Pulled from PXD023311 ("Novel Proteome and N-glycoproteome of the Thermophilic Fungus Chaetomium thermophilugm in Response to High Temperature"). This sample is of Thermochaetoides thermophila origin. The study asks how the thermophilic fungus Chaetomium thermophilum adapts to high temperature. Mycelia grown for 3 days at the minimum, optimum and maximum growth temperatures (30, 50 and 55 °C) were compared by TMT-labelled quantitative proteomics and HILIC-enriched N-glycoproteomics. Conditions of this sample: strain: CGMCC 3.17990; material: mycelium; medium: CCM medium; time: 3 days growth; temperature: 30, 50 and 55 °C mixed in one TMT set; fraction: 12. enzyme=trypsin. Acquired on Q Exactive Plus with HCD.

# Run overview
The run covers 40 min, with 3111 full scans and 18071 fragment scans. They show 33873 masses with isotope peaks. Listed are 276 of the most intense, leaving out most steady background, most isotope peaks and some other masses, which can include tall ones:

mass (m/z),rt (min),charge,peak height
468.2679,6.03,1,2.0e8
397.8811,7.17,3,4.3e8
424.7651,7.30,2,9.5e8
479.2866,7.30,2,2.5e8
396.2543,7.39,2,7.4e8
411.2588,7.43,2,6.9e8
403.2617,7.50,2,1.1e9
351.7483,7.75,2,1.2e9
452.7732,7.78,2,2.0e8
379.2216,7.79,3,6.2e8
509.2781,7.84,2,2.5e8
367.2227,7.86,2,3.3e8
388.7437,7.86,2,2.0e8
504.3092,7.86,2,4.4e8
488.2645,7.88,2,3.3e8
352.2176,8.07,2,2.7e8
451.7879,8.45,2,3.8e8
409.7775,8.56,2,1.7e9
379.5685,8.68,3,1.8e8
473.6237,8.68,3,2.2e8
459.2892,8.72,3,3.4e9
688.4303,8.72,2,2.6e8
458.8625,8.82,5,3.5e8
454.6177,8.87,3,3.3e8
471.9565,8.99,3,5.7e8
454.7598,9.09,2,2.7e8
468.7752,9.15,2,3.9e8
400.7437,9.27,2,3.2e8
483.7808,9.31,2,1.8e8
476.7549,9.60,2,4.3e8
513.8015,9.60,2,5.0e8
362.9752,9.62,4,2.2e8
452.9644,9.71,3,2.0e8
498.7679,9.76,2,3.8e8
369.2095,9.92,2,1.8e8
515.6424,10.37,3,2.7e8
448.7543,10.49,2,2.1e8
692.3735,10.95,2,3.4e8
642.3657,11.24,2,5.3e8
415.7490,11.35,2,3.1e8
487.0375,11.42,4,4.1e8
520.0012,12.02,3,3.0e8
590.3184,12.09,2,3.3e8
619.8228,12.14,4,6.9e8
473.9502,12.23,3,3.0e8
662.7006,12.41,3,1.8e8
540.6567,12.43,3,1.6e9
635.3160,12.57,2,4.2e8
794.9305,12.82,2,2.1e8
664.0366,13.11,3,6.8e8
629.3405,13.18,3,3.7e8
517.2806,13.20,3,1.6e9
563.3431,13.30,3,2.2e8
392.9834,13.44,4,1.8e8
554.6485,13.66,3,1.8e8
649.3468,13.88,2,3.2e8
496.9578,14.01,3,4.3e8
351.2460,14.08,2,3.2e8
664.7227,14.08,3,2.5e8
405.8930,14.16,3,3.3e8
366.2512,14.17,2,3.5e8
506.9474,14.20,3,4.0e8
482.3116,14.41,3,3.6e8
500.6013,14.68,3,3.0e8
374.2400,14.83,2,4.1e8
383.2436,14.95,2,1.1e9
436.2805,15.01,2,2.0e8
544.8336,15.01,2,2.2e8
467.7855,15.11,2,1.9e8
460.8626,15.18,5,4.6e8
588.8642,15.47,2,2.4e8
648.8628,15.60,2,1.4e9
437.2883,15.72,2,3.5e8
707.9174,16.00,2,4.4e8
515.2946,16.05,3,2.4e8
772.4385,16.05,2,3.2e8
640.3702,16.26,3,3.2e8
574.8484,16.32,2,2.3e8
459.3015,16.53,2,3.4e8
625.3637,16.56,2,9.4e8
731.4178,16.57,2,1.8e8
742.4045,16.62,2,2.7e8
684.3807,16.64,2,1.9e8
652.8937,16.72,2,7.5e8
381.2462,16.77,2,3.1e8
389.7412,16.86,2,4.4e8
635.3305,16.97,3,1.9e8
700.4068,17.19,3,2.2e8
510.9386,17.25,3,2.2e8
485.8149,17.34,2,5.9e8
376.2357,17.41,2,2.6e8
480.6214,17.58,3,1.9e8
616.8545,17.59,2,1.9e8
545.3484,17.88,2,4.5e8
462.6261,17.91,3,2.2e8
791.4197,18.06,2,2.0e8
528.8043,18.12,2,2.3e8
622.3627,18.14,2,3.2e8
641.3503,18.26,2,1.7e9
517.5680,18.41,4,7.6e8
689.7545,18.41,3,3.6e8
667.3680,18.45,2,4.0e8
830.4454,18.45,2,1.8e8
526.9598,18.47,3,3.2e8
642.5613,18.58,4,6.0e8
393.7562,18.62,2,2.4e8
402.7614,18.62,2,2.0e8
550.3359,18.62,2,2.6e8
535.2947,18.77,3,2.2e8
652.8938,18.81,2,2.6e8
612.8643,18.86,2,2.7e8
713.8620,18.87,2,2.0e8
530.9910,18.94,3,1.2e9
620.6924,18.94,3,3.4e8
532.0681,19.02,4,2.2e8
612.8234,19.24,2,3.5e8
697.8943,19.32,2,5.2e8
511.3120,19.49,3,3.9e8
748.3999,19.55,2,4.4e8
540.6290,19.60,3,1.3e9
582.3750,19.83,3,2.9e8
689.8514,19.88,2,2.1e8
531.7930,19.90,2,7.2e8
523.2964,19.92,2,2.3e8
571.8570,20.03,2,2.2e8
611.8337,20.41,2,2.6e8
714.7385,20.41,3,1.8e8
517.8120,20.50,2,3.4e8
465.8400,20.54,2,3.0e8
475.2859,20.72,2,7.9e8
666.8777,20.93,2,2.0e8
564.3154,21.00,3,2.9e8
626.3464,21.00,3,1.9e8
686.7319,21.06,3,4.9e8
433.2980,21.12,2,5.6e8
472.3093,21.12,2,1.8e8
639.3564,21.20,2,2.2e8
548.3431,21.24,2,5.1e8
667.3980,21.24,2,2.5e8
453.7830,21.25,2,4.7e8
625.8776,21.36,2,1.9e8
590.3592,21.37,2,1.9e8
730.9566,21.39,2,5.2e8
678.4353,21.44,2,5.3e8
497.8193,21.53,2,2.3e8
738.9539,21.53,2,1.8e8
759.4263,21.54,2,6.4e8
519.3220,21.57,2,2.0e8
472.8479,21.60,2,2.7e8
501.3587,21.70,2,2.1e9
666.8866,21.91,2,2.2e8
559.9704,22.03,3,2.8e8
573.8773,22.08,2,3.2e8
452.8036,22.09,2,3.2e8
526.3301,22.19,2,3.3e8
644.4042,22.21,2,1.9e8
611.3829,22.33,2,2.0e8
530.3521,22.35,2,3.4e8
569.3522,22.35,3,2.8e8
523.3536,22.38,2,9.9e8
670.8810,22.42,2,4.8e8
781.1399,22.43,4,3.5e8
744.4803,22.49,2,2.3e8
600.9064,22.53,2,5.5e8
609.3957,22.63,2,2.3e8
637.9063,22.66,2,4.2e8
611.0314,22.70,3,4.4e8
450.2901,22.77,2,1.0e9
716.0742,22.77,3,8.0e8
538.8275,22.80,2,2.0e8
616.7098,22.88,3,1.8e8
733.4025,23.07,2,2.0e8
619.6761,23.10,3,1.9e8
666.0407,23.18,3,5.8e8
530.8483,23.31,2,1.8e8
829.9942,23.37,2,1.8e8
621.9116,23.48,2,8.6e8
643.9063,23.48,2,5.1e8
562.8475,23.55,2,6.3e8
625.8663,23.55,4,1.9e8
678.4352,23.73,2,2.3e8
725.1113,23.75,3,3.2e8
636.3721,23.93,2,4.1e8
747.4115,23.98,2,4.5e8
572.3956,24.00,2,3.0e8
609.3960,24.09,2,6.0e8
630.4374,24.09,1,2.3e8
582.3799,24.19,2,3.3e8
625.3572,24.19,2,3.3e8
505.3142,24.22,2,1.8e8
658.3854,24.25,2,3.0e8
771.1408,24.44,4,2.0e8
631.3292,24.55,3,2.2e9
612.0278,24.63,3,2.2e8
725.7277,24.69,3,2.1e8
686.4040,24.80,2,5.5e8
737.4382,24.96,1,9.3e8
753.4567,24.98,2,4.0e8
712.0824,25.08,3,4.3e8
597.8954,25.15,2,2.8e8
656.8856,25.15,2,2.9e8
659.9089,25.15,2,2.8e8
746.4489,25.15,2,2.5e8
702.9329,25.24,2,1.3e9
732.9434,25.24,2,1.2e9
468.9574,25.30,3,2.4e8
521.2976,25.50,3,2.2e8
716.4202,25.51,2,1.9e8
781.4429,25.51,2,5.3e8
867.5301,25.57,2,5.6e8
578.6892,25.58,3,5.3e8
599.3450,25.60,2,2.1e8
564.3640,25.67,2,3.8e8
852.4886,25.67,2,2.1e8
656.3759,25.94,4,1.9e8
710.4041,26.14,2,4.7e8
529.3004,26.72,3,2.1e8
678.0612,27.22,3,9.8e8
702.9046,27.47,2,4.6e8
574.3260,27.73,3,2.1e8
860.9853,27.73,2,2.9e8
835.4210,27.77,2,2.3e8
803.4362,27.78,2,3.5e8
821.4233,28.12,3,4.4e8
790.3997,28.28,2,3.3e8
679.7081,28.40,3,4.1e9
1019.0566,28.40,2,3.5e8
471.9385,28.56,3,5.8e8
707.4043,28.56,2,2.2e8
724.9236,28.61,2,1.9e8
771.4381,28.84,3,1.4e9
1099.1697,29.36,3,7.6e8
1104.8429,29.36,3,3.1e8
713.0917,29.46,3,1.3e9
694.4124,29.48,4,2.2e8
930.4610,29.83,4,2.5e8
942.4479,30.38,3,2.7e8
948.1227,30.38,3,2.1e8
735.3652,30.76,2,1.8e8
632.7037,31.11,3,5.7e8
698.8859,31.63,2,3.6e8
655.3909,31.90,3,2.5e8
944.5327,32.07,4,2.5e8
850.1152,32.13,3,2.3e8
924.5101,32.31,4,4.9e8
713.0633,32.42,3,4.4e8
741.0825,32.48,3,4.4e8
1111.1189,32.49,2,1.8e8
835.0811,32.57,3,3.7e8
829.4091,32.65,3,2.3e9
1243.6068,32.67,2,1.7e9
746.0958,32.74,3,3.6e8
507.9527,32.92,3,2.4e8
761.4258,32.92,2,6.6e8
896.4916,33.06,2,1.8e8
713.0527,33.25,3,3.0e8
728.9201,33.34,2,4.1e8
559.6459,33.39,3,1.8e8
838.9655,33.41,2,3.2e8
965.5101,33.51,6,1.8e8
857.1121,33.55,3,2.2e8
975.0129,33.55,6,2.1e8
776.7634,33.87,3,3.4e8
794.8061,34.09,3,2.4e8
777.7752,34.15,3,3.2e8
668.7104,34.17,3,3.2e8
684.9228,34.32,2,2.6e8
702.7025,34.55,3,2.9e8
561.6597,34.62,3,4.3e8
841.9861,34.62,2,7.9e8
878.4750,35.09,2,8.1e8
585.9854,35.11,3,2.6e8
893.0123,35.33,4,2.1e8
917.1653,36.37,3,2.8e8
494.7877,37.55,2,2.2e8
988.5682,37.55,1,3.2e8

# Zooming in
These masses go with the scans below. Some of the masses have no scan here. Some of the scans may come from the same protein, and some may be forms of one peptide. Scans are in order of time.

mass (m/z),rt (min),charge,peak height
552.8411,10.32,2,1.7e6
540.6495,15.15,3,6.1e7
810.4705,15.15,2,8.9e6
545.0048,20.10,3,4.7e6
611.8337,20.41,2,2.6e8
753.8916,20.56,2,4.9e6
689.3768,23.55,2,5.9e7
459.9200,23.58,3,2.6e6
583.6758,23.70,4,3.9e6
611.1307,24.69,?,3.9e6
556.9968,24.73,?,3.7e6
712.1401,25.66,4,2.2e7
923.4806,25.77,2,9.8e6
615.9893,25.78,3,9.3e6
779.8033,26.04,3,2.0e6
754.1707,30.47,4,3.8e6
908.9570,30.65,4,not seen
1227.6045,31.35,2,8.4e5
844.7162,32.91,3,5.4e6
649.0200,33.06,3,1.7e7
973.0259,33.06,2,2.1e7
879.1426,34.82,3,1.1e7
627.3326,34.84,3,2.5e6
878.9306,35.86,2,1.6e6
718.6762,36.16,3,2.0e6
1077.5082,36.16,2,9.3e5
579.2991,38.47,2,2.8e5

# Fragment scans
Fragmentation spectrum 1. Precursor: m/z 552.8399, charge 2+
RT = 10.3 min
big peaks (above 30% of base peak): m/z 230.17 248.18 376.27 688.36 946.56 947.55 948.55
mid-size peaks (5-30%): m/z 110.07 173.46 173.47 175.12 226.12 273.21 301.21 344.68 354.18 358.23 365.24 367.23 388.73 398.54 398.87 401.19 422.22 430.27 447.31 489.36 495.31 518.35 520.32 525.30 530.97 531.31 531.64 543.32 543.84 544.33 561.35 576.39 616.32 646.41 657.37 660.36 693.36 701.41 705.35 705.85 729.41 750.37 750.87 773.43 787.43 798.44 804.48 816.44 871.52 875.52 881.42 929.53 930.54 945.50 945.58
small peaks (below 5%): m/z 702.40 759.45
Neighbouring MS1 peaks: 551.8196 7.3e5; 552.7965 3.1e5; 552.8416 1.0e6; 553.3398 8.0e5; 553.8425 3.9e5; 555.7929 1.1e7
Possible sequences: {"(tmt)-AGGNSIK(tmt)": "99%"}
From: Fumarate reductase (CTHT_0047930, G0SAV6, Chaetomium thermophilum)
Annotated peaks:
| m/z | ion |
|---|---|
| 230.17 | cleaved tag |
| 273.21 | a1 |
| 301.21 | b1 |
| 358.23 | b2 |
| 376.27 | y1 |
| 489.36 | y2 |
| 543.84 | precursor-18(2+) |
| 544.33 | precursor-17(2+) |
| 576.39 | y3 |
| 616.32 | b5 |
| 701.41 | a6 |
| 729.41 | b6 |
| 804.48 | y6 |
Further peaks fit a co-eluting peptide: (tmt)-HSAYVPQQAAK(tmt), 3+, precursor 553.32. Ions: y2 447.31, y3 518.35, b3 525.30, y4 646.41, b4 688.36, b5 787.43, y6 871.52

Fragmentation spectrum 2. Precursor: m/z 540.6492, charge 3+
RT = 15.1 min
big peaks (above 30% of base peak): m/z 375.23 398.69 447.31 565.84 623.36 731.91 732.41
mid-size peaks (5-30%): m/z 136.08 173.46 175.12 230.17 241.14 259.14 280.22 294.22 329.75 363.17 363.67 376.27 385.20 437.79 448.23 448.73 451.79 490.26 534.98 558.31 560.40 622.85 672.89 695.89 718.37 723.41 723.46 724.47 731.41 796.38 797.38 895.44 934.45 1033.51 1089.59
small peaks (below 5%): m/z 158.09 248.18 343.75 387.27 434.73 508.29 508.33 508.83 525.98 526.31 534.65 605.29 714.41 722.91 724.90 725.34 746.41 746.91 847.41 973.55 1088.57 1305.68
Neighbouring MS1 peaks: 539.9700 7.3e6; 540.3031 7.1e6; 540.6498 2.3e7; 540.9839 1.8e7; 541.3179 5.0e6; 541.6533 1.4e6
Possible sequences: {"(tmt)-K(tmt)VSELDDVTR": "99%"}
From: Fumarate reductase (CTHT_0047930, G0SAV6, Chaetomium thermophilum)
Annotated peaks:
| m/z | ion |
|---|---|
| 158.09 | y1-17 |
| 175.12 | y1 |
| 230.17 | cleaved tag |
| 259.14 | y2-17 |
| 294.22 | b1(2+) |
| 343.75 | b2(2+) |
| 375.23 | y3 |
| 387.27 | b3(2+) |
| 451.79 | b4(2+) |
| 490.26 | y4 |
| 508.33 | b5(2+) |
| 508.83 | b5(2+)+i |
| 534.65 | precursor-18(3+) |
| 534.98 | precursor-17(3+) |
| 565.84 | b6(2+) |
| 605.29 | y5 |
| 623.36 | b7(2+) |
| 672.89 | b8(2+) |
| 714.41 | b9-18(2+) |
| 718.37 | y6 |
| 847.41 | y7 |
| 934.45 | y8 |
| 1033.51 | y9 |

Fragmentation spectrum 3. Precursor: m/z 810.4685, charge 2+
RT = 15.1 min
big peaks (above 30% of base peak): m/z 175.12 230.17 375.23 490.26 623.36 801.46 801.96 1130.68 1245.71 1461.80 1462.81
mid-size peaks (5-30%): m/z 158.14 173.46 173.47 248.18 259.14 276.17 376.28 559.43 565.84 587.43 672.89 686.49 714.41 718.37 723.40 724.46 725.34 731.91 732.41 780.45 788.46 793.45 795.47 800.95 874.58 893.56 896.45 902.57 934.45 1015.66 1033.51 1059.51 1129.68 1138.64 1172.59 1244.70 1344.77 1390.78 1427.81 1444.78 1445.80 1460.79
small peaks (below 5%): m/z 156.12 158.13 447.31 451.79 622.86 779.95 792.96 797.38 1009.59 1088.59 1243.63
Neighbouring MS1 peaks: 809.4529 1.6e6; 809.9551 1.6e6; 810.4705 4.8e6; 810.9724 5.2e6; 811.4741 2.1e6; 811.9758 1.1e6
Same neutral mass as scan 2, at another charge and at about the same time. The peaks in common include scan 2's b7(2+), b8(2+), y1, y3, y4, y6, y8 and y9.
Possible sequences: {"(tmt)-K(tmt)VSELDDVTR": "99%"}
From: Fumarate reductase (CTHT_0047930, G0SAV6, Chaetomium thermophilum)
Annotated peaks:
| m/z | ion |
|---|---|
| 175.12 | y1 |
| 230.17 | cleaved tag |
| 259.14 | y2-17 |
| 276.17 | y2 |
| 375.23 | y3 |
| 490.26 | y4 |
| 559.43 | a1 |
| 565.84 | b6(2+) |
| 587.43 | b1 |
| 623.36 | b7(2+) |
| 672.89 | b8(2+) |
| 686.49 | b2 |
| 714.41 | b9-18(2+) |
| 718.37 | y6 |
| 801.46 | precursor-18(2+) |
| 801.96 | precursor-17(2+) |
| 874.58 | a4 |
| 902.57 | b4 |
| 934.45 | y8 |
| 1015.66 | b5 |
| 1033.51 | y9 |
| 1130.68 | b6 |
| 1245.71 | b7 |
| 1344.77 | b8 |
| 1427.81 | b9-18 |

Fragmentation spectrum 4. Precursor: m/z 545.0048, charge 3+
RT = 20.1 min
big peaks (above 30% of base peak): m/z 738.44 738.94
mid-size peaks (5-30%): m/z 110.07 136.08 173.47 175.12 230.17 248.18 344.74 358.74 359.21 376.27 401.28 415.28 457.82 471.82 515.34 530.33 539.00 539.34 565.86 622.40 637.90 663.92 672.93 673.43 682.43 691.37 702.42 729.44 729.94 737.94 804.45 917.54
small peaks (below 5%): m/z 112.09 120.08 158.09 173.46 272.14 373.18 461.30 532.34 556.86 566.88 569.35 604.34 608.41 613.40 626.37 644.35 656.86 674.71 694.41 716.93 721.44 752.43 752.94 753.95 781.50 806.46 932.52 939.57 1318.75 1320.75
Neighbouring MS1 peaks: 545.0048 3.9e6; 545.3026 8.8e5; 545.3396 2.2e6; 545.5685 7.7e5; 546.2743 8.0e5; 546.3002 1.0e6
Possible sequences: {"(tmt)-EK(tmt)LISTLTNR": "99%"}
From: Fumarate reductase (CTHT_0047930, G0SAV6, Chaetomium thermophilum)
Annotated peaks:
| m/z | ion |
|---|---|
| 112.09 | immonium R-17 |
| 158.09 | y1-17 |
| 175.12 | y1 |
| 230.17 | cleaved tag |
| 272.14 | y2-17 |
| 358.74 | b2(2+) |
| 359.21 | b1 |
| 373.18 | y3-17 |
| 415.28 | b3(2+) |
| 471.82 | b4(2+) |
| 515.34 | b5(2+) |
| 539.00 | precursor-18(3+) |
| 539.34 | precursor-18(3+)+i |
| 556.86 | b6-18(2+) |
| 565.86 | b6(2+) |
| 604.34 | y5 |
| 613.40 | b7-18(2+) |
| 622.40 | b7(2+) |
| 637.90 | y9(2+) |
| 663.92 | b8-18(2+) |
| 672.93 | b8(2+) |
| 673.43 | b8(2+)+i |
| 691.37 | y6 |
| 721.44 | b9-17(2+) |
| 804.45 | y7 |
| 917.54 | y8 |

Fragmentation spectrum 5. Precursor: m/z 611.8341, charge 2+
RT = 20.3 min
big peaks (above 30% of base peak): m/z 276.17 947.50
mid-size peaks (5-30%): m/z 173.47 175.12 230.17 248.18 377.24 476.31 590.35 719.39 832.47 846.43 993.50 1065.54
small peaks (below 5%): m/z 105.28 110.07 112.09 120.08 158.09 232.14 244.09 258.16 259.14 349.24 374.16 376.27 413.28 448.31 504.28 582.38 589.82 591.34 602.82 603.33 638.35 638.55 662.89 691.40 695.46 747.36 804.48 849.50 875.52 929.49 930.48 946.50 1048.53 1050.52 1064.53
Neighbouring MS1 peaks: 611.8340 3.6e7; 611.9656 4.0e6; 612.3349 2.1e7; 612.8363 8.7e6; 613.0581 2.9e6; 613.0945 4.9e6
Possible sequences: {"(tmt)-FVNELDTR": "99%"}
From: Fumarate reductase (CTHT_0047930, G0SAV6, Chaetomium thermophilum)
Annotated peaks:
| m/z | ion |
|---|---|
| 112.09 | immonium R-17 |
| 120.08 | immonium F |
| 158.09 | y1-17 |
| 175.12 | y1 |
| 230.17 | cleaved tag |
| 244.09 | NE internal |
| 258.16 | y2-18 |
| 259.14 | y2-17 |
| 276.17 | y2 |
| 349.24 | a1 |
| 374.16 | y3-17 |
| 377.24 | b1 |
| 448.31 | a2 |
| 476.31 | b2 |
| 504.28 | y4 |
| 590.35 | b3 |
| 602.82 | precursor-18(2+) |
| 603.33 | precursor-17(2+) |
| 691.40 | a4 |
| 719.39 | b4 |
| 747.36 | y6 |
| 804.48 | a5 |
| 832.47 | b5 |
| 846.43 | y7 |
| 929.49 | b6-18 |
| 930.48 | b6-17 |
| 947.50 | b6 |

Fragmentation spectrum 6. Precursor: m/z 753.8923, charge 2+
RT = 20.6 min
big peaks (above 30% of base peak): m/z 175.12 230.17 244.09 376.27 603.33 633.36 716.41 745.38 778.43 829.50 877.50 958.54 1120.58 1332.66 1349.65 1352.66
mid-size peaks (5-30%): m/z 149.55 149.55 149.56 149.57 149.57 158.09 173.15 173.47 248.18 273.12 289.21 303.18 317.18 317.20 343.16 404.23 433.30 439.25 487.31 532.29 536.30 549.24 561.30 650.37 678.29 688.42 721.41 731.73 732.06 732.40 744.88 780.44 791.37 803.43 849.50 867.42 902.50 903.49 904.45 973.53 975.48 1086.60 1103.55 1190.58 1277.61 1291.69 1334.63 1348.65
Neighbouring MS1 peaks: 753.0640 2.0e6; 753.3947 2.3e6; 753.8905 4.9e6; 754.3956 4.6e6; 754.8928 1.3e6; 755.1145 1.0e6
Possible sequences: {"(tmt)-SSQALLEQMDR": "99%"}
From: Glutamate decarboxylase (CTHT_0015750, G0S226, Chaetomium thermophilum)
Annotated peaks:
| m/z | ion |
|---|---|
| 158.09 | y1-17 |
| 175.12 | y1 |
| 230.17 | cleaved tag |
| 273.12 | y2-17 |
| 289.21 | a1 |
| 317.20 | b1 |
| 404.23 | b2 |
| 532.29 | b3 |
| 549.24 | y4 |
| 603.33 | b4 |
| 678.29 | y5 |
| 688.42 | a5 |
| 716.41 | b5 |
| 744.88 | precursor-18(2+) |
| 745.38 | precursor-17(2+) |
| 791.37 | y6 |
| 829.50 | b6 |
| 904.45 | y7 |
| 958.54 | b7 |
| 1086.60 | b8 |
| 1103.55 | y9 |
| 1190.58 | y10 |
| 1332.66 | b10 |

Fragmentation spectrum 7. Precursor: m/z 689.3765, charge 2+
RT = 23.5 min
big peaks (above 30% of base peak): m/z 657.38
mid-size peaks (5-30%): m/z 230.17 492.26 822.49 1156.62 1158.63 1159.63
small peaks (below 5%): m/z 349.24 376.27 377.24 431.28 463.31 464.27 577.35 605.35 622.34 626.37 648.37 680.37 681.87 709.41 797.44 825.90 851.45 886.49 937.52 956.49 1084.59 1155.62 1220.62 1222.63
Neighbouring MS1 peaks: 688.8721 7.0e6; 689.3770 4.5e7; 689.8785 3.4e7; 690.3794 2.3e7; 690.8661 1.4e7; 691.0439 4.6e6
Possible sequences: {"(tmt)-FDLM(ox)YSK(tmt)": "99%"}
From: Tubulin alpha chain (CTHT_0073290, G0SHT4, Chaetomium thermophilum)
Annotated peaks:
| m/z | ion |
|---|---|
| 230.17 | cleaved tag |
| 349.24 | a1 |
| 376.27 | y1 |
| 377.24 | b1 |
| 463.31 | y2 |
| 464.27 | a2 |
| 492.26 | b2 |
| 577.35 | a3 |
| 605.35 | b3 |
| 626.37 | y3 |
| 657.38 | precursor-64(2+) |
| 680.37 | precursor-18(2+) |
| 709.41 | y4-64 |
| 822.49 | y5-64 |
| 851.45 | b5-64 |
| 886.49 | y5 |
| 937.52 | y6-64 |

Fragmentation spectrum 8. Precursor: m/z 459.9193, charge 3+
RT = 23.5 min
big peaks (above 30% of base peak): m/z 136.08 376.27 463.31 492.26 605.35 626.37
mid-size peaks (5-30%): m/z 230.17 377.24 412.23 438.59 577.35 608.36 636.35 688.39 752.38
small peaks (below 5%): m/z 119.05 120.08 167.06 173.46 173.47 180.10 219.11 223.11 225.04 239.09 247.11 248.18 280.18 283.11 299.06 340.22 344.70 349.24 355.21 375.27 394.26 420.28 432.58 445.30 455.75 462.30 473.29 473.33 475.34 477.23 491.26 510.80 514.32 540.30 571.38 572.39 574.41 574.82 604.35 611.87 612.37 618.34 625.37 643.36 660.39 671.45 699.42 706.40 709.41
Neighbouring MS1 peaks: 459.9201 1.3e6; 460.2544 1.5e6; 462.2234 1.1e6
Same neutral mass as scan 7, in a different charge state and at about the same time. Recurring here: scan 7's b1, b2, b3, y1, y2 and y3.
Possible sequences: {"(tmt)-FDLM(ox)YSK(tmt)": "99%"}
From: Tubulin alpha chain (CTHT_0073290, G0SHT4, Chaetomium thermophilum)
Annotated peaks:
| m/z | ion |
|---|---|
| 120.08 | immonium F |
| 136.08 | immonium Y |
| 230.17 | cleaved tag |
| 349.24 | a1 |
| 376.27 | y1 |
| 377.24 | b1 |
| 438.59 | precursor-64(3+) |
| 445.30 | y2-18 |
| 463.31 | y2 |
| 492.26 | b2 |
| 577.35 | a3 |
| 605.35 | b3 |
| 608.36 | y3-18 |
| 626.37 | y3 |
| 688.39 | b4-64 |
| 709.41 | y4-64 |
| 752.38 | b4 |

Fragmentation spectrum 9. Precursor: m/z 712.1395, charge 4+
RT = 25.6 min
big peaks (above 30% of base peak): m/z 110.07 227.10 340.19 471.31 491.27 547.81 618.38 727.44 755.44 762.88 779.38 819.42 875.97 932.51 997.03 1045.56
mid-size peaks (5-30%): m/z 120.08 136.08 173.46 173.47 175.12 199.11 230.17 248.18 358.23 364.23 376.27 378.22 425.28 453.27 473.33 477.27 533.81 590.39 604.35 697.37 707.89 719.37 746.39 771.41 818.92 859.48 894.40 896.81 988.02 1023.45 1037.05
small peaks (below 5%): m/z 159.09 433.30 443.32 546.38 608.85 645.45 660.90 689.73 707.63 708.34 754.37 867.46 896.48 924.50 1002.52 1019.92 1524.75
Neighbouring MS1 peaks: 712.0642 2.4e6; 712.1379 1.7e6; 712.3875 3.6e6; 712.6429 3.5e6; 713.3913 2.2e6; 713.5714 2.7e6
Possible sequences: {"(tmt)-QLFHPELLISGK(tmt)EDAANNYAR isolated at M+1": "99%"}
From: Tubulin alpha chain (CTHT_0073290, G0SHT4, Chaetomium thermophilum)
Annotated peaks:
| m/z | ion |
|---|---|
| 110.07 | immonium H |
| 120.08 | immonium F |
| 136.08 | immonium Y |
| 175.12 | y1 |
| 199.11 | PE-28 internal |
| 227.10 | PE internal |
| 230.17 | cleaved tag |
| 340.19 | PEL internal |
| 358.23 | b1 |
| 378.22 | b4(2+) |
| 443.32 | a2 |
| 453.27 | PELL internal |
| 471.31 | b2 |
| 491.27 | b6(2+) |
| 547.81 | b7(2+) |
| 590.39 | a3 |
| 604.35 | b8(2+) |
| 618.38 | b3 |
| 660.90 | b9(2+) |
| 697.37 | y17(3+) |
| 707.63 | precursor-17(4+) |
| 707.89 | precursor-17(4+)+i |
| 708.34 | y6 |
| 719.37 | y11(2+) |
| 727.44 | a4 |
| 754.37 | y12-17(2+) |
| 755.44 | b4 |
| 762.88 | y12(2+) |
| 779.38 | y7 |
| 819.42 | y13(2+) |
| 867.46 | y14-17(2+) |
| 875.97 | y14(2+) |
| 894.40 | y8 |
| 932.51 | y15(2+) |
| 988.02 | y16-18(2+) |
| 997.03 | y16(2+) |
| 1023.45 | y9 |
| 1037.05 | y17-17(2+) |
| 1045.56 | y17(2+) |
| 1524.75 | y12 |

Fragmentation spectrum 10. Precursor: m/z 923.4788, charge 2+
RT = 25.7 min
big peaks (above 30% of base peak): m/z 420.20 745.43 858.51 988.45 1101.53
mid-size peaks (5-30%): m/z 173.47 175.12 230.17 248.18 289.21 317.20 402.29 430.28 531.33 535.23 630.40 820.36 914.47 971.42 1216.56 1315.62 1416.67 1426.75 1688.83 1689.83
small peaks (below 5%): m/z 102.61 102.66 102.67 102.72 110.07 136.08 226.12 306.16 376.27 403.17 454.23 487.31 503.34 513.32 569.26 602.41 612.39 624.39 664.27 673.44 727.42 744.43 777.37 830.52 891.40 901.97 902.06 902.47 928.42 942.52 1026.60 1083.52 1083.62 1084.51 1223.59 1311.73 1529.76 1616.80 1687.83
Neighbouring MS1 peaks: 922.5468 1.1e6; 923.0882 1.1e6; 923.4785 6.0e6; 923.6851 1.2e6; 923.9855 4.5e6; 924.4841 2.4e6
Possible sequences: {"(tmt)-SITVDIPAGVEDNMR": "99%"}
From: DnaJ homolog 1, mitochondrial (CTHT_0030270, G0S3Q7, Chaetomium thermophilum)
Annotated peaks:
| m/z | ion |
|---|---|
| 175.12 | y1 |
| 226.12 | PAG internal |
| 230.17 | cleaved tag |
| 289.21 | a1 |
| 306.16 | y2 |
| 317.20 | b1 |
| 402.29 | a2 |
| 403.17 | y3-17 |
| 420.20 | y3 |
| 430.28 | b2 |
| 454.23 | PAGVE internal |
| 503.34 | a3 |
| 513.32 | b3-18 |
| 531.33 | b3 |
| 535.23 | y4 |
| 569.26 | PAGVED internal |
| 602.41 | a4 |
| 612.39 | b4-18 |
| 630.40 | b4 |
| 664.27 | y5 |
| 727.42 | b5-18 |
| 745.43 | b5 |
| 820.36 | y7 |
| 830.52 | a6 |
| 858.51 | b6 |
| 891.40 | y8 |
| 914.47 | precursor-18(2+) |
| 971.42 | y9-17 |
| 988.45 | y9 |
| 1026.60 | b8 |
| 1083.52 | y10-18 |
| 1083.62 | b9 |
| 1084.51 | y10-17 |
| 1101.53 | y10 |
| 1216.56 | y11 |
| 1311.73 | b11 |
| 1315.62 | y12 |
| 1416.67 | y13 |
| 1426.75 | b12 |
| 1529.76 | y14 |

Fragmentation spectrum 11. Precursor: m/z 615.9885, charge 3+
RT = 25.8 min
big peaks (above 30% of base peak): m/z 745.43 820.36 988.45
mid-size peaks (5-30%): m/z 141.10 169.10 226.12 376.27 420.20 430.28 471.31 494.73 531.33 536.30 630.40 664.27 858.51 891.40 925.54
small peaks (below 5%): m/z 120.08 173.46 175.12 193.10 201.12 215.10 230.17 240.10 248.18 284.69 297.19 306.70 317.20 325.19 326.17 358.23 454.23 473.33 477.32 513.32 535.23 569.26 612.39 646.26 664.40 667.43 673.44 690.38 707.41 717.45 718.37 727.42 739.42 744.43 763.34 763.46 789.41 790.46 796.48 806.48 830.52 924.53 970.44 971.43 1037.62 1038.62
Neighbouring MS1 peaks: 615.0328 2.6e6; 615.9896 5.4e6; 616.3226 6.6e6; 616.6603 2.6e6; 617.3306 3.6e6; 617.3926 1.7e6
The same neutral mass as scan 10, at another charge and at about the same time. The peaks in common include that scan's b6, y1, y3, y4, y5, y7, y8 and y9.
Possible sequences: {"(tmt)-SITVDIPAGVEDNMR": "99%"}
From: DnaJ homolog 1, mitochondrial (CTHT_0030270, G0S3Q7, Chaetomium thermophilum)
Annotated peaks:
| m/z | ion |
|---|---|
| 141.10 | PA-28 internal |
| 169.10 | PA internal |
| 175.12 | y1 |
| 201.12 | TV internal |
| 215.10 | VD internal |
| 226.12 | PAG internal |
| 230.17 | cleaved tag |
| 317.20 | b1 |
| 325.19 | PAGV internal |
| 326.17 | DIP internal |
| 420.20 | y3 |
| 430.28 | b2 |
| 454.23 | PAGVE internal |
| 494.73 | y9(2+) |
| 513.32 | b3-18 |
| 531.33 | b3 |
| 535.23 | y4 |
| 569.26 | PAGVED internal |
| 612.39 | b4-18 |
| 630.40 | b4 |
| 646.26 | y5-18 |
| 664.27 | y5 |
| 727.42 | b5-18 |
| 745.43 | b5 |
| 763.34 | y6 |
| 820.36 | y7 |
| 830.52 | a6 |
| 858.51 | b6 |
| 891.40 | y8 |
| 970.44 | y9-18 |
| 971.43 | y9-17 |
| 988.45 | y9 |

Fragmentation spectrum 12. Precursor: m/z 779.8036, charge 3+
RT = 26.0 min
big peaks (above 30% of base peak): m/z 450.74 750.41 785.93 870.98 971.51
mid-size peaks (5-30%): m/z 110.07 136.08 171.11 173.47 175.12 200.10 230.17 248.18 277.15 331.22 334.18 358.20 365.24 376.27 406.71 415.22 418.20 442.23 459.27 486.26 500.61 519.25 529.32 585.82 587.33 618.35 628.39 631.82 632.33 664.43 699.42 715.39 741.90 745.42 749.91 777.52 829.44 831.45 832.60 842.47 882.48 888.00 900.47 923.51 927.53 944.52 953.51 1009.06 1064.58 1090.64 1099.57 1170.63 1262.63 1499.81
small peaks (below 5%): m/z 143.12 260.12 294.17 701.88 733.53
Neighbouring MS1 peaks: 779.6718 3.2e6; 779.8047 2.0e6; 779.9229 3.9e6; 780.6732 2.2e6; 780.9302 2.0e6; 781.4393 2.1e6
Possible sequences: {"(tmt)-GLEVATGSVYAEVVK(tmt)K(tmt)": "90%"}
From: Protein kinase domain-containing protein (CTHT_0036940, G0S7N3, Chaetomium thermophilum)
Annotated peaks:
| m/z | ion |
|---|---|
| 136.08 | immonium Y |
| 230.17 | cleaved tag |
| 376.27 | y1 |
| 529.32 | b3 |
| 628.39 | b4 |
| 699.42 | b5 |
| 733.53 | y2 |
| 832.60 | y3 |
| 944.52 | b8 |

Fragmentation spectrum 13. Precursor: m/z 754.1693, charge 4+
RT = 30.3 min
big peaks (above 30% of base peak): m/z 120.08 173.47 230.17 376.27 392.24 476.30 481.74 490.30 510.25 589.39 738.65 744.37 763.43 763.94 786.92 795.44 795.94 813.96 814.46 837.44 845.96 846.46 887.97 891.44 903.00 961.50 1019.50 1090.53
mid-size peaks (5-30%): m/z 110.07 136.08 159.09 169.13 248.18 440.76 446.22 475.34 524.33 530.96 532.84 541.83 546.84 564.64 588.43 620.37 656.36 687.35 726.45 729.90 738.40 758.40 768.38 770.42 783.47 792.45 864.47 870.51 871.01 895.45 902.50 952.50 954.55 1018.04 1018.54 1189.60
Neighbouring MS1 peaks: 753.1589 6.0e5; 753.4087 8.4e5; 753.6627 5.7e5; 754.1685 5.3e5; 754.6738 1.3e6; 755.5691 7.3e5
Possible sequences: {"(tmt)-VFLHGPVIFTTGGFGGDTH(cam)GLLQK(tmt)": "65%"}
From: Fumarate reductase (CTHT_0047930, G0SAV6, Chaetomium thermophilum), if the peptide is right
Annotated peaks:
| m/z | ion |
|---|---|
| 110.07 | immonium H |
| 120.08 | immonium F |
| 230.17 | cleaved tag |
| 376.27 | y1 |
| 392.24 | b5(2+) |
| 440.76 | b6(2+) |
| 476.30 | b2 |
| 490.30 | b7(2+) |
| 541.83 | y7(2+) |
| 546.84 | b8(2+) |
| 589.39 | b3 |
| 656.36 | y10(2+) |
| 726.45 | b4 |
| 729.90 | y11(2+) |
| 758.40 | y12(2+) |
| 783.47 | b5 |
| 786.92 | y13(2+) |
| 837.44 | y14(2+) |
| 887.97 | y15(2+) |
| 952.50 | y16-18(2+) |
| 961.50 | y16(2+) |
| 1018.04 | y17(2+) |
| 1018.54 | y17(2+)+i |

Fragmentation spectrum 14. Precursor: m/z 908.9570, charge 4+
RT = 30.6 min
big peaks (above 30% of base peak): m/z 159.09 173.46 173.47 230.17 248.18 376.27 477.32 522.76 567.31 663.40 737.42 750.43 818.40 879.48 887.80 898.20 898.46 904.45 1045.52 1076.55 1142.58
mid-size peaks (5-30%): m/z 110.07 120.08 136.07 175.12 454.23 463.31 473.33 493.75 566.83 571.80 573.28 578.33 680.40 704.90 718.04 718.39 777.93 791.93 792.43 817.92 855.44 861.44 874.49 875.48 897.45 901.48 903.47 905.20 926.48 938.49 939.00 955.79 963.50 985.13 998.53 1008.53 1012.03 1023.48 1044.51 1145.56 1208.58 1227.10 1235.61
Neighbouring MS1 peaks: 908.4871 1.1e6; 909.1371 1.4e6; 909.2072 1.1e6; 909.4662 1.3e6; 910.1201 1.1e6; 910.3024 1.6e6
Possible sequences: no reliable match

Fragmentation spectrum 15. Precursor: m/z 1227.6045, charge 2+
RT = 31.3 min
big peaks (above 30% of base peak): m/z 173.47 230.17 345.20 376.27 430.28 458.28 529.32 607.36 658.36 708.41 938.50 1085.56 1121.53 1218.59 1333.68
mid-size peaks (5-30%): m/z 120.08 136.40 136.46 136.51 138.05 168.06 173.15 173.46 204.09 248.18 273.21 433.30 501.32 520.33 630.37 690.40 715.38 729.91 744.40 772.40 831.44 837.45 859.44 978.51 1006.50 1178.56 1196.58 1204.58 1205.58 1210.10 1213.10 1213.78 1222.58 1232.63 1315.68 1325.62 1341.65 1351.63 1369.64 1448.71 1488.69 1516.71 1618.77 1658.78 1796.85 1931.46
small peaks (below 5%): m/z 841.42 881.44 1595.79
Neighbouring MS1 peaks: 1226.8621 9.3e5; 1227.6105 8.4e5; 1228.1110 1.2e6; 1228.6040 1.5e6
Possible sequences: {"(tmt)-DIAEGGSFDTFFTETSSGK(tmt)": "99%"}
From: Tubulin alpha chain (CTHT_0073290, G0SHT4, Chaetomium thermophilum)
Annotated peaks:
| m/z | ion |
|---|---|
| 120.08 | immonium F |
| 230.17 | cleaved tag |
| 345.20 | b1 |
| 376.27 | y1 |
| 430.28 | a2 |
| 433.30 | y2 |
| 458.28 | b2 |
| 501.32 | a3 |
| 520.33 | y3 |
| 529.32 | b3 |
| 607.36 | y4 |
| 630.37 | a4 |
| 658.36 | b4 |
| 690.40 | y5-18 |
| 708.41 | y5 |
| 715.38 | b5 |
| 744.40 | a6 |
| 772.40 | b6 |
| 831.44 | a7 |
| 837.45 | y6 |
| 841.42 | b7-18 |
| 859.44 | b7 |
| 938.50 | y7 |
| 978.51 | a8 |
| 1006.50 | b8 |
| 1085.56 | y8 |
| 1121.53 | b9 |
| 1218.59 | precursor-18(2+) |
| 1222.58 | b10 |
| 1232.63 | y9 |
| 1315.68 | y10-18 |
| 1333.68 | y10 |
| 1341.65 | a11 |
| 1351.63 | b11-18 |
| 1369.64 | b11 |
| 1448.71 | y11 |
| 1516.71 | b12 |
| 1595.79 | y12 |
| 1796.85 | y15 |

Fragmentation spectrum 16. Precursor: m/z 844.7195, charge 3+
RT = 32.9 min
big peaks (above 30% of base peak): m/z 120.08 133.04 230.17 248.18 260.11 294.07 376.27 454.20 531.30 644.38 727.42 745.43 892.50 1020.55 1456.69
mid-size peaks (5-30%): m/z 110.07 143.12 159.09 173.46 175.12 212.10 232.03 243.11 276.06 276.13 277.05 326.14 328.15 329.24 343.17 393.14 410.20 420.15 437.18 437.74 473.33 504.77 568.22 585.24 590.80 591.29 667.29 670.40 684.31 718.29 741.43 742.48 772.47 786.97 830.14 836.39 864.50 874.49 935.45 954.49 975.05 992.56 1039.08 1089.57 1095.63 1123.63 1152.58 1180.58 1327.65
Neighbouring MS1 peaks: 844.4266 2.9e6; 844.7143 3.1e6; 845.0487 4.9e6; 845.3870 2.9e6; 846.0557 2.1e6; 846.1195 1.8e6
Possible sequences: {"(tmt)-VSDLTFQC(cam)FEPNNQMVVC(cam)D": "99%"}
From: Tubulin alpha chain (CTHT_0073290, G0SHT4, Chaetomium thermophilum)
Annotated peaks:
| m/z | ion |
|---|---|
| 120.08 | immonium F |
| 133.04 | immonium C(cam) |
| 212.10 | PN internal |
| 230.17 | cleaved tag |
| 243.11 | NQ internal |
| 260.11 | QM internal |
| 276.06 | y2-18 |
| 276.13 | FQ internal |
| 294.07 | y2 |
| 326.14 | PNN internal |
| 329.24 | b1 |
| 393.14 | y3 |
| 454.20 | PNNQ internal |
| 531.30 | b3 |
| 585.24 | PNNQM internal |
| 644.38 | b4 |
| 684.31 | PNNQMV internal |
| 727.42 | b5-18 |
| 745.43 | b5 |
| 864.50 | a6 |
| 874.49 | b6-18 |
| 892.50 | b6 |
| 992.56 | a7 |
| 1020.55 | b7 |
| 1152.58 | a8 |
| 1180.58 | b8 |
| 1327.65 | b9 |
| 1456.69 | b10 |

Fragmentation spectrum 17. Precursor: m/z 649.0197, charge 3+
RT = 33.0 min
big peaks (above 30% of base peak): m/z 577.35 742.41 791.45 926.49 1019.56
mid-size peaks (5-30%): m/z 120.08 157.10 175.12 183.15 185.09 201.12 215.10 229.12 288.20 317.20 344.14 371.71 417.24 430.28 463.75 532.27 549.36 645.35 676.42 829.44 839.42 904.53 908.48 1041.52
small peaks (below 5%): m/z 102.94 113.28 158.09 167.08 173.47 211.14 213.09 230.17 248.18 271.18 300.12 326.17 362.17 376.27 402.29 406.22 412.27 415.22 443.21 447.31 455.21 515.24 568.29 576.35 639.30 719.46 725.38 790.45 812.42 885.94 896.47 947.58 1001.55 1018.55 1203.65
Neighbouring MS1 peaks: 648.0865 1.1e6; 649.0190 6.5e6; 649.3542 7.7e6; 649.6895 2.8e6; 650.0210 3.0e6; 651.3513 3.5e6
Possible sequences: {"(tmt)-SLFVDLDPSPIDEIR": "99%"}
From: Tubulin alpha chain (CTHT_0073290, G0SHT4, Chaetomium thermophilum)
Annotated peaks:
| m/z | ion |
|---|---|
| 120.08 | immonium F |
| 157.10 | PS-28 internal |
| 158.09 | y1-17 |
| 167.08 | PS-18 internal |
| 175.12 | y1 |
| 183.15 | PI-28 internal |
| 185.09 | PS internal |
| 201.12 | DL-28 internal |
| 211.14 | PI internal |
| 213.09 | DP internal |
| 215.10 | VD internal |
| 229.12 | DL internal |
| 230.17 | cleaved tag |
| 271.18 | y2-17 |
| 288.20 | y2 |
| 300.12 | DPS internal |
| 317.20 | b1 |
| 326.17 | LDP internal |
| 344.14 | DLD internal |
| 362.17 | FVD internal |
| 371.71 | y6(2+) |
| 402.29 | a2 |
| 406.22 | y7-18(2+) |
| 412.27 | b2-18 |
| 415.22 | y7(2+) |
| 417.24 | y3 |
| 430.28 | b2 |
| 443.21 | VDLD internal |
| 455.21 | PIDE internal |
| 463.75 | y8(2+) |
| 515.24 | y4-17 |
| 532.27 | y4 |
| 549.36 | a3 |
| 568.29 | PIDEI internal |
| 577.35 | b3 |
| 639.30 | PSPIDE internal |
| 645.35 | y5 |
| 676.42 | b4 |
| 725.38 | y6-17 |
| 742.41 | y6 |
| 791.45 | b5 |
| 829.44 | y7 |
| 904.53 | b6 |
| 908.48 | y8-18 |
| 926.49 | y8 |
| 1001.55 | b7-18 |
| 1019.56 | b7 |
| 1041.52 | y9 |
| 1203.65 | b9 |

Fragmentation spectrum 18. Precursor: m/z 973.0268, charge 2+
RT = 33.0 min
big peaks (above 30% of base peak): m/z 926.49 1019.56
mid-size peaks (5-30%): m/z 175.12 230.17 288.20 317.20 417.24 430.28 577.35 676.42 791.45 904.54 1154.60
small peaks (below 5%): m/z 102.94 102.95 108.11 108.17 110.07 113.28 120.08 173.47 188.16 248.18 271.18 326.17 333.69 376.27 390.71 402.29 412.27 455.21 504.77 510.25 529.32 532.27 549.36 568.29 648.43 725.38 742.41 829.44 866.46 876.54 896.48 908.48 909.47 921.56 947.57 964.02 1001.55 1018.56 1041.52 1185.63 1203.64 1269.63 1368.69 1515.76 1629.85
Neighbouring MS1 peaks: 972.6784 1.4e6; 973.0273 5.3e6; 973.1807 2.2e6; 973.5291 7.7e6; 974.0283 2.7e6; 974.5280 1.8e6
The same neutral mass as scan 17, at another charge and at about the same time. Recurring here: that scan's y1, y2, y3, y4, y6, y7, y8 and y9.
Possible sequences: {"(tmt)-SLFVDLDPSPIDEIR": "99%"}
From: Tubulin alpha chain (CTHT_0073290, G0SHT4, Chaetomium thermophilum)
Annotated peaks:
| m/z | ion |
|---|---|
| 120.08 | immonium F |
| 175.12 | y1 |
| 230.17 | cleaved tag |
| 271.18 | y2-17 |
| 288.20 | y2 |
| 317.20 | b1 |
| 326.17 | LDP internal |
| 402.29 | a2 |
| 412.27 | b2-18 |
| 417.24 | y3 |
| 430.28 | b2 |
| 455.21 | PIDE internal |
| 510.25 | PSPID internal |
| 532.27 | y4 |
| 549.36 | a3 |
| 568.29 | PIDEI internal |
| 577.35 | b3 |
| 648.43 | a4 |
| 676.42 | b4 |
| 725.38 | y6-17 |
| 742.41 | y6 |
| 791.45 | b5 |
| 829.44 | y7 |
| 876.54 | a6 |
| 904.54 | b6 |
| 908.48 | y8-18 |
| 909.47 | y8-17 |
| 926.49 | y8 |
| 964.02 | precursor-18(2+) |
| 1001.55 | b7-18 |
| 1019.56 | b7 |
| 1041.52 | y9 |
| 1154.60 | y10 |
| 1185.63 | b9-18 |
| 1203.64 | b9 |
| 1269.63 | y11 |
| 1368.69 | y12 |
| 1515.76 | y13 |

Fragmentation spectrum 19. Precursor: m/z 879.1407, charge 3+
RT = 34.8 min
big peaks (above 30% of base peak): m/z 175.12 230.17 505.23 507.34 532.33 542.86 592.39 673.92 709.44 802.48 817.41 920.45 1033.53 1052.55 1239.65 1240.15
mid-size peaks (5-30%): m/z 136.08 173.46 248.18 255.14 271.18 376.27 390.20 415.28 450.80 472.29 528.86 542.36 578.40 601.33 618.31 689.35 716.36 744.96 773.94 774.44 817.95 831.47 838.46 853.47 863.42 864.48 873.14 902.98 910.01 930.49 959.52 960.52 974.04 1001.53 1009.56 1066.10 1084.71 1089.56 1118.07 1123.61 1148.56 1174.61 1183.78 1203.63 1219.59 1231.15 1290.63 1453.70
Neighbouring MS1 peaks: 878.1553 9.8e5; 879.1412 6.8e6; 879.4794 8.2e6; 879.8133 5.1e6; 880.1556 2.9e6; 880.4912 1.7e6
Possible sequences: {"(tmt)-C(cam)DLAQLASTK(tmt)EELADMLLR": "99%"}
From: Peptidase S33 tripeptidyl aminopeptidase-like C-terminal domain-containing protein (CTHT_0019240, G0S310, Chaetomium thermophilum)
Annotated peaks:
| m/z | ion |
|---|---|
| 175.12 | y1 |
| 230.17 | cleaved tag |
| 271.18 | y2-17 |
| 390.20 | b1 |
| 505.23 | b2 |
| 532.33 | y4 |
| 618.31 | b3 |
| 689.35 | b4 |
| 773.94 | b10(2+) |
| 774.44 | y11(2+) |
| 817.41 | b5 |
| 817.95 | y12(2+) |
| 831.47 | y7 |
| 838.46 | b11(2+) |
| 853.47 | y13(2+) |
| 873.14 | precursor-18(3+) |
| 902.98 | b12(2+) |
| 910.01 | y14(2+) |
| 930.49 | b6 |
| 959.52 | b13(2+) |
| 960.52 | y8 |
| 974.04 | y15(2+) |
| 1001.53 | b7 |
| 1009.56 | y16(2+) |
| 1052.55 | b15(2+) |
| 1066.10 | y17(2+) |
| 1089.56 | y9 |
| 1118.07 | b16(2+) |
| 1123.61 | y18(2+) |
| 1174.61 | b17(2+) |
| 1231.15 | b18(2+) |

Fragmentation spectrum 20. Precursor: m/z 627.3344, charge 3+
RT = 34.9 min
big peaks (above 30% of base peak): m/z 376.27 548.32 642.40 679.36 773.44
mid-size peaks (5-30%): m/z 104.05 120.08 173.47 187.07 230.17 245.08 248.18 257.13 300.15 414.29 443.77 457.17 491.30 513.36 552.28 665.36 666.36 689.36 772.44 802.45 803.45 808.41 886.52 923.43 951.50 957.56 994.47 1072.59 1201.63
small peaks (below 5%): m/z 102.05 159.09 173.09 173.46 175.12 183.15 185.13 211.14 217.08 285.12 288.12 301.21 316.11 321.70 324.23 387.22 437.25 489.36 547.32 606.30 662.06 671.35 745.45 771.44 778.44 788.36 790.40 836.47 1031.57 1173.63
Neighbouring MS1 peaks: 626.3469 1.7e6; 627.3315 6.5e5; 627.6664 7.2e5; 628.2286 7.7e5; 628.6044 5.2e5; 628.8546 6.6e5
Possible sequences: {"(tmt)-ALVEMLADEMGDK(tmt)": "99%"}
From: DnaJ homolog 1, mitochondrial (CTHT_0030270, G0S3Q7, Chaetomium thermophilum)
Annotated peaks:
| m/z | ion |
|---|---|
| 102.05 | immonium E |
| 104.05 | immonium M |
| 185.13 | LA internal |
| 187.07 | AD internal |
| 217.08 | DE-28 internal |
| 230.17 | cleaved tag |
| 245.08 | DE internal |
| 300.15 | LAD internal |
| 301.21 | b1 |
| 316.11 | ADE internal |
| 376.27 | y1 |
| 414.29 | b2 |
| 491.30 | y2 |
| 513.36 | b3 |
| 548.32 | y3 |
| 642.40 | b4 |
| 679.36 | y4 |
| 745.45 | a5 |
| 773.44 | b5 |
| 790.40 | y12(2+) |
| 808.41 | y5 |
| 886.52 | b6 |
| 923.43 | y6 |
| 957.56 | b7 |
| 994.47 | y7 |
| 1072.59 | b8 |
| 1173.63 | a9 |
| 1201.63 | b9 |

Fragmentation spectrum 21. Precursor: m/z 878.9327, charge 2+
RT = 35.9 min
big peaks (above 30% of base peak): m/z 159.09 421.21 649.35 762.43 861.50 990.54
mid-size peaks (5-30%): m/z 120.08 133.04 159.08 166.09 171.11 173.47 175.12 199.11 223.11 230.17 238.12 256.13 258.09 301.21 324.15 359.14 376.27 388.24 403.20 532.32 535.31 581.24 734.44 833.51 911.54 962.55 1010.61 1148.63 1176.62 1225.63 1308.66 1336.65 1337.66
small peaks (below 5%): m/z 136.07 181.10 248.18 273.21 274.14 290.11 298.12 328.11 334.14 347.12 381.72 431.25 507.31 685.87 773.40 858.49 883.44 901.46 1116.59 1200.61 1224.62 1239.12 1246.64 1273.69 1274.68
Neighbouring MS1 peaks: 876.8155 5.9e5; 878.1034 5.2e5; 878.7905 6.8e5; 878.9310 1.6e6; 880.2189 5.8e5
Possible sequences: {"(tmt)-ASFNLVEWC(cam)PTGF": "99%"}
From: Tubulin alpha chain (CTHT_0073290, G0SHT4, Chaetomium thermophilum)
Annotated peaks:
| m/z | ion |
|---|---|
| 120.08 | immonium F |
| 133.04 | immonium C(cam) |
| 159.08 | TG internal |
| 159.09 | immonium W |
| 166.09 | y1 |
| 171.11 | PT-28 internal |
| 181.10 | PT-18 internal |
| 199.11 | PT internal |
| 223.11 | y2 |
| 230.17 | cleaved tag |
| 238.12 | PTG-18 internal |
| 256.13 | PTG internal |
| 258.09 | C(cam)P internal |
| 273.21 | a1 |
| 301.21 | b1 |
| 324.15 | y3 |
| 347.12 | WC(cam) internal |
| 359.14 | C(cam)PT internal |
| 388.24 | b2 |
| 403.20 | y4-18 |
| 421.21 | y4 |
| 507.31 | a3 |
| 535.31 | b3 |
| 581.24 | y5 |
| 649.35 | b4 |
| 734.44 | a5 |
| 762.43 | b5 |
| 833.51 | a6 |
| 861.50 | b6 |
| 962.55 | a7 |
| 990.54 | b7 |
| 1148.63 | a8 |
| 1176.62 | b8 |
| 1308.66 | a9 |
| 1336.65 | b9 |
| 1337.66 | b9+i |

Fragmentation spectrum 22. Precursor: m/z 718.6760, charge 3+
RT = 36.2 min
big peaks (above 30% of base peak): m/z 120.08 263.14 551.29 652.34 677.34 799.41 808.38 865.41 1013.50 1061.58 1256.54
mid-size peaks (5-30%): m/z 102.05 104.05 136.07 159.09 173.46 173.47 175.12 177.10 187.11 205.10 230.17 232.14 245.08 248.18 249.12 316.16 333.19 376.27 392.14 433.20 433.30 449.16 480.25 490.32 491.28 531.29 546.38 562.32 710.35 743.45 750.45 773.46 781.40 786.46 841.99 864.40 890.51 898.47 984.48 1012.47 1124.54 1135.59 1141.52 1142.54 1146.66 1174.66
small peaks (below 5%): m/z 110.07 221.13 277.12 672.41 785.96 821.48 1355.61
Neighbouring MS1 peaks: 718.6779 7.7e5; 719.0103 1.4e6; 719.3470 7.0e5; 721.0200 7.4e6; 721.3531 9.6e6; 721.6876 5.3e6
Possible sequences: {"(tmt)-GFGADMGFEDVFTAFTGR": "99%"}
From: DnaJ homolog 1, mitochondrial (CTHT_0030270, G0S3Q7, Chaetomium thermophilum)
Annotated peaks:
| m/z | ion |
|---|---|
| 102.05 | immonium E |
| 104.05 | immonium M |
| 120.08 | immonium F |
| 175.12 | y1 |
| 177.10 | FG-28 internal |
| 205.10 | FG internal |
| 221.13 | FT-28 internal |
| 230.17 | cleaved tag |
| 232.14 | y2 |
| 245.08 | ED internal |
| 249.12 | FT internal |
| 277.12 | FE internal |
| 316.16 | y3-17 |
| 333.19 | y3 |
| 392.14 | FED internal |
| 449.16 | GFED internal |
| 480.25 | y4 |
| 491.28 | b3 |
| 551.29 | y5 |
| 562.32 | b4 |
| 652.34 | y6 |
| 677.34 | b5 |
| 781.40 | y7-18 |
| 799.41 | y7 |
| 808.38 | b6 |
| 865.41 | b7 |
| 898.47 | y8 |
| 984.48 | a8 |
| 1012.47 | b8 |
| 1013.50 | y9 |
| 1124.54 | y10-18 |
| 1141.52 | b9 |
| 1142.54 | y10 |
| 1256.54 | b10 |
| 1355.61 | b11 |

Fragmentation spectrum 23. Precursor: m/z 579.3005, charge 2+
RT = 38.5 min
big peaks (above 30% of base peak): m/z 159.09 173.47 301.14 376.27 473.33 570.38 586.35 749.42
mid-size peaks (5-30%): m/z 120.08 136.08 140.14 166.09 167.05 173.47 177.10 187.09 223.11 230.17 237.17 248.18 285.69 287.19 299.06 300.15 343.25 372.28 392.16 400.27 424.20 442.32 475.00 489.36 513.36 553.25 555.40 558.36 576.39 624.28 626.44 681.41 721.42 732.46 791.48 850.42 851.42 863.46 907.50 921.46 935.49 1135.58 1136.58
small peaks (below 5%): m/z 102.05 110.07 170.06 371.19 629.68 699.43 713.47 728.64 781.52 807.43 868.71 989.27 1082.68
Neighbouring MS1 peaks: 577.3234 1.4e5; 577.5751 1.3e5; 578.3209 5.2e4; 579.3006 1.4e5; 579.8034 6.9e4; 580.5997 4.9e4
Possible sequences: {"(tmt)-GLWYWGF": "98%"}
From: Peptidase S33 tripeptidyl aminopeptidase-like C-terminal domain-containing protein (CTHT_0019240, G0S310, Chaetomium thermophilum)
Annotated peaks:
| m/z | ion |
|---|---|
| 120.08 | immonium F |
| 136.08 | immonium Y |
| 159.09 | immonium W |
| 166.09 | y1 |
| 223.11 | y2 |
| 230.17 | cleaved tag |
| 287.19 | b1 |
| 372.28 | a2 |
| 400.27 | b2 |
| 558.36 | a3 |
| 586.35 | b3 |
| 721.42 | a4 |
| 749.42 | b4 |
| 907.50 | a5 |
| 935.49 | b5 |

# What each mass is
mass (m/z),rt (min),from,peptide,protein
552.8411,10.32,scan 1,(tmt)-AGGNSIK(tmt),Fumarate reductase (G0SAV6)
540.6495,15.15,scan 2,(tmt)-K(tmt)VSELDDVTR,Fumarate reductase (G0SAV6)
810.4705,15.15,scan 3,(tmt)-K(tmt)VSELDDVTR,Fumarate reductase (G0SAV6)
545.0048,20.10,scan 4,(tmt)-EK(tmt)LISTLTNR,Fumarate reductase (G0SAV6)
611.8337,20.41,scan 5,(tmt)-FVNELDTR,Fumarate reductase (G0SAV6)
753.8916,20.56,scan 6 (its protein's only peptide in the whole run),(tmt)-SSQALLEQMDR,Glutamate decarboxylase (G0S226) (rests on one peptide)
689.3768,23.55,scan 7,(tmt)-FDLM(ox)YSK(tmt),Tubulin alpha chain (G0SHT4)
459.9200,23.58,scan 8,(tmt)-FDLM(ox)YSK(tmt),Tubulin alpha chain (G0SHT4)
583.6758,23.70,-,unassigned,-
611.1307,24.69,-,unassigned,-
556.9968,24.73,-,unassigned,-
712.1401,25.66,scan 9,(tmt)-QLFHPELLISGK(tmt)EDAANNYAR isolated at M+1,Tubulin alpha chain (G0SHT4)
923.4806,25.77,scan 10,(tmt)-SITVDIPAGVEDNMR,"DnaJ homolog 1, mitochondrial (G0S3Q7)"
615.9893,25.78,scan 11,(tmt)-SITVDIPAGVEDNMR,"DnaJ homolog 1, mitochondrial (G0S3Q7)"
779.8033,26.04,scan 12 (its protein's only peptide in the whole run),(tmt)-GLEVATGSVYAEVVK(tmt)K(tmt),Protein kinase domain-containing protein (G0S7N3) (rests on one peptide)
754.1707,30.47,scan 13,(tmt)-VFLHGPVIFTTGGFGGDTH(cam)GLLQK(tmt) (uncertain),"Fumarate reductase (G0SAV6), if the peptide is right"
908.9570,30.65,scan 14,unassigned,-
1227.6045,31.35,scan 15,(tmt)-DIAEGGSFDTFFTETSSGK(tmt),Tubulin alpha chain (G0SHT4)
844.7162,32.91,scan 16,(tmt)-VSDLTFQC(cam)FEPNNQMVVC(cam)D,Tubulin alpha chain (G0SHT4)
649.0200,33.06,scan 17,(tmt)-SLFVDLDPSPIDEIR,Tubulin alpha chain (G0SHT4)
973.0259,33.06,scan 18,(tmt)-SLFVDLDPSPIDEIR,Tubulin alpha chain (G0SHT4)
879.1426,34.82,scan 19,(tmt)-C(cam)DLAQLASTK(tmt)EELADMLLR,Peptidase S33 tripeptidyl aminopeptidase-like C-terminal domain-containing protein (G0S310)
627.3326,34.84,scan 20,(tmt)-ALVEMLADEMGDK(tmt),"DnaJ homolog 1, mitochondrial (G0S3Q7)"
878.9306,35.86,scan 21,(tmt)-ASFNLVEWC(cam)PTGF,Tubulin alpha chain (G0SHT4)
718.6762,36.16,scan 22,(tmt)-GFGADMGFEDVFTAFTGR,"DnaJ homolog 1, mitochondrial (G0S3Q7)"
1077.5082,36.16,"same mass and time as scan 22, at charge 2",(tmt)-GFGADMGFEDVFTAFTGR,"DnaJ homolog 1, mitochondrial (G0S3Q7)"
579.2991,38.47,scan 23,(tmt)-GLWYWGF,Peptidase S33 tripeptidyl aminopeptidase-like C-terminal domain-containing protein (G0S310)

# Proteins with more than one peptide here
- Scans 1, 2, 3, 4 and 5: 4 peptides of Fumarate reductase (CTHT_0047930, G0SAV6, Chaetomium thermophilum). These scans cover residues 83-89, 138-147, 348-355 and 409-418 of its 541 residues. Scan 13 may belong here too.
- Scans 7, 8, 9, 15, 16, 17, 18 and 21: 6 peptides of Tubulin alpha chain (CTHT_0073290, G0SHT4, Chaetomium thermophilum). These scans cover residues 43-61, 66-80, 86-106, 289-307, 340-352 and 401-407 of its 454 residues.
- Scans 10, 11, 20 and 22: 3 peptides of DnaJ homolog 1, mitochondrial (CTHT_0030270, G0S3Q7, Chaetomium thermophilum). These scans cover residues 145-162, 273-287 and 411-423 of its 490 residues.
- Scans 19 and 23: 2 peptides of Peptidase S33 tripeptidyl aminopeptidase-like C-terminal domain-containing protein (CTHT_0019240, G0S310, Chaetomium thermophilum). These scans cover residues 223-229 and 293-311 of its 572 residues.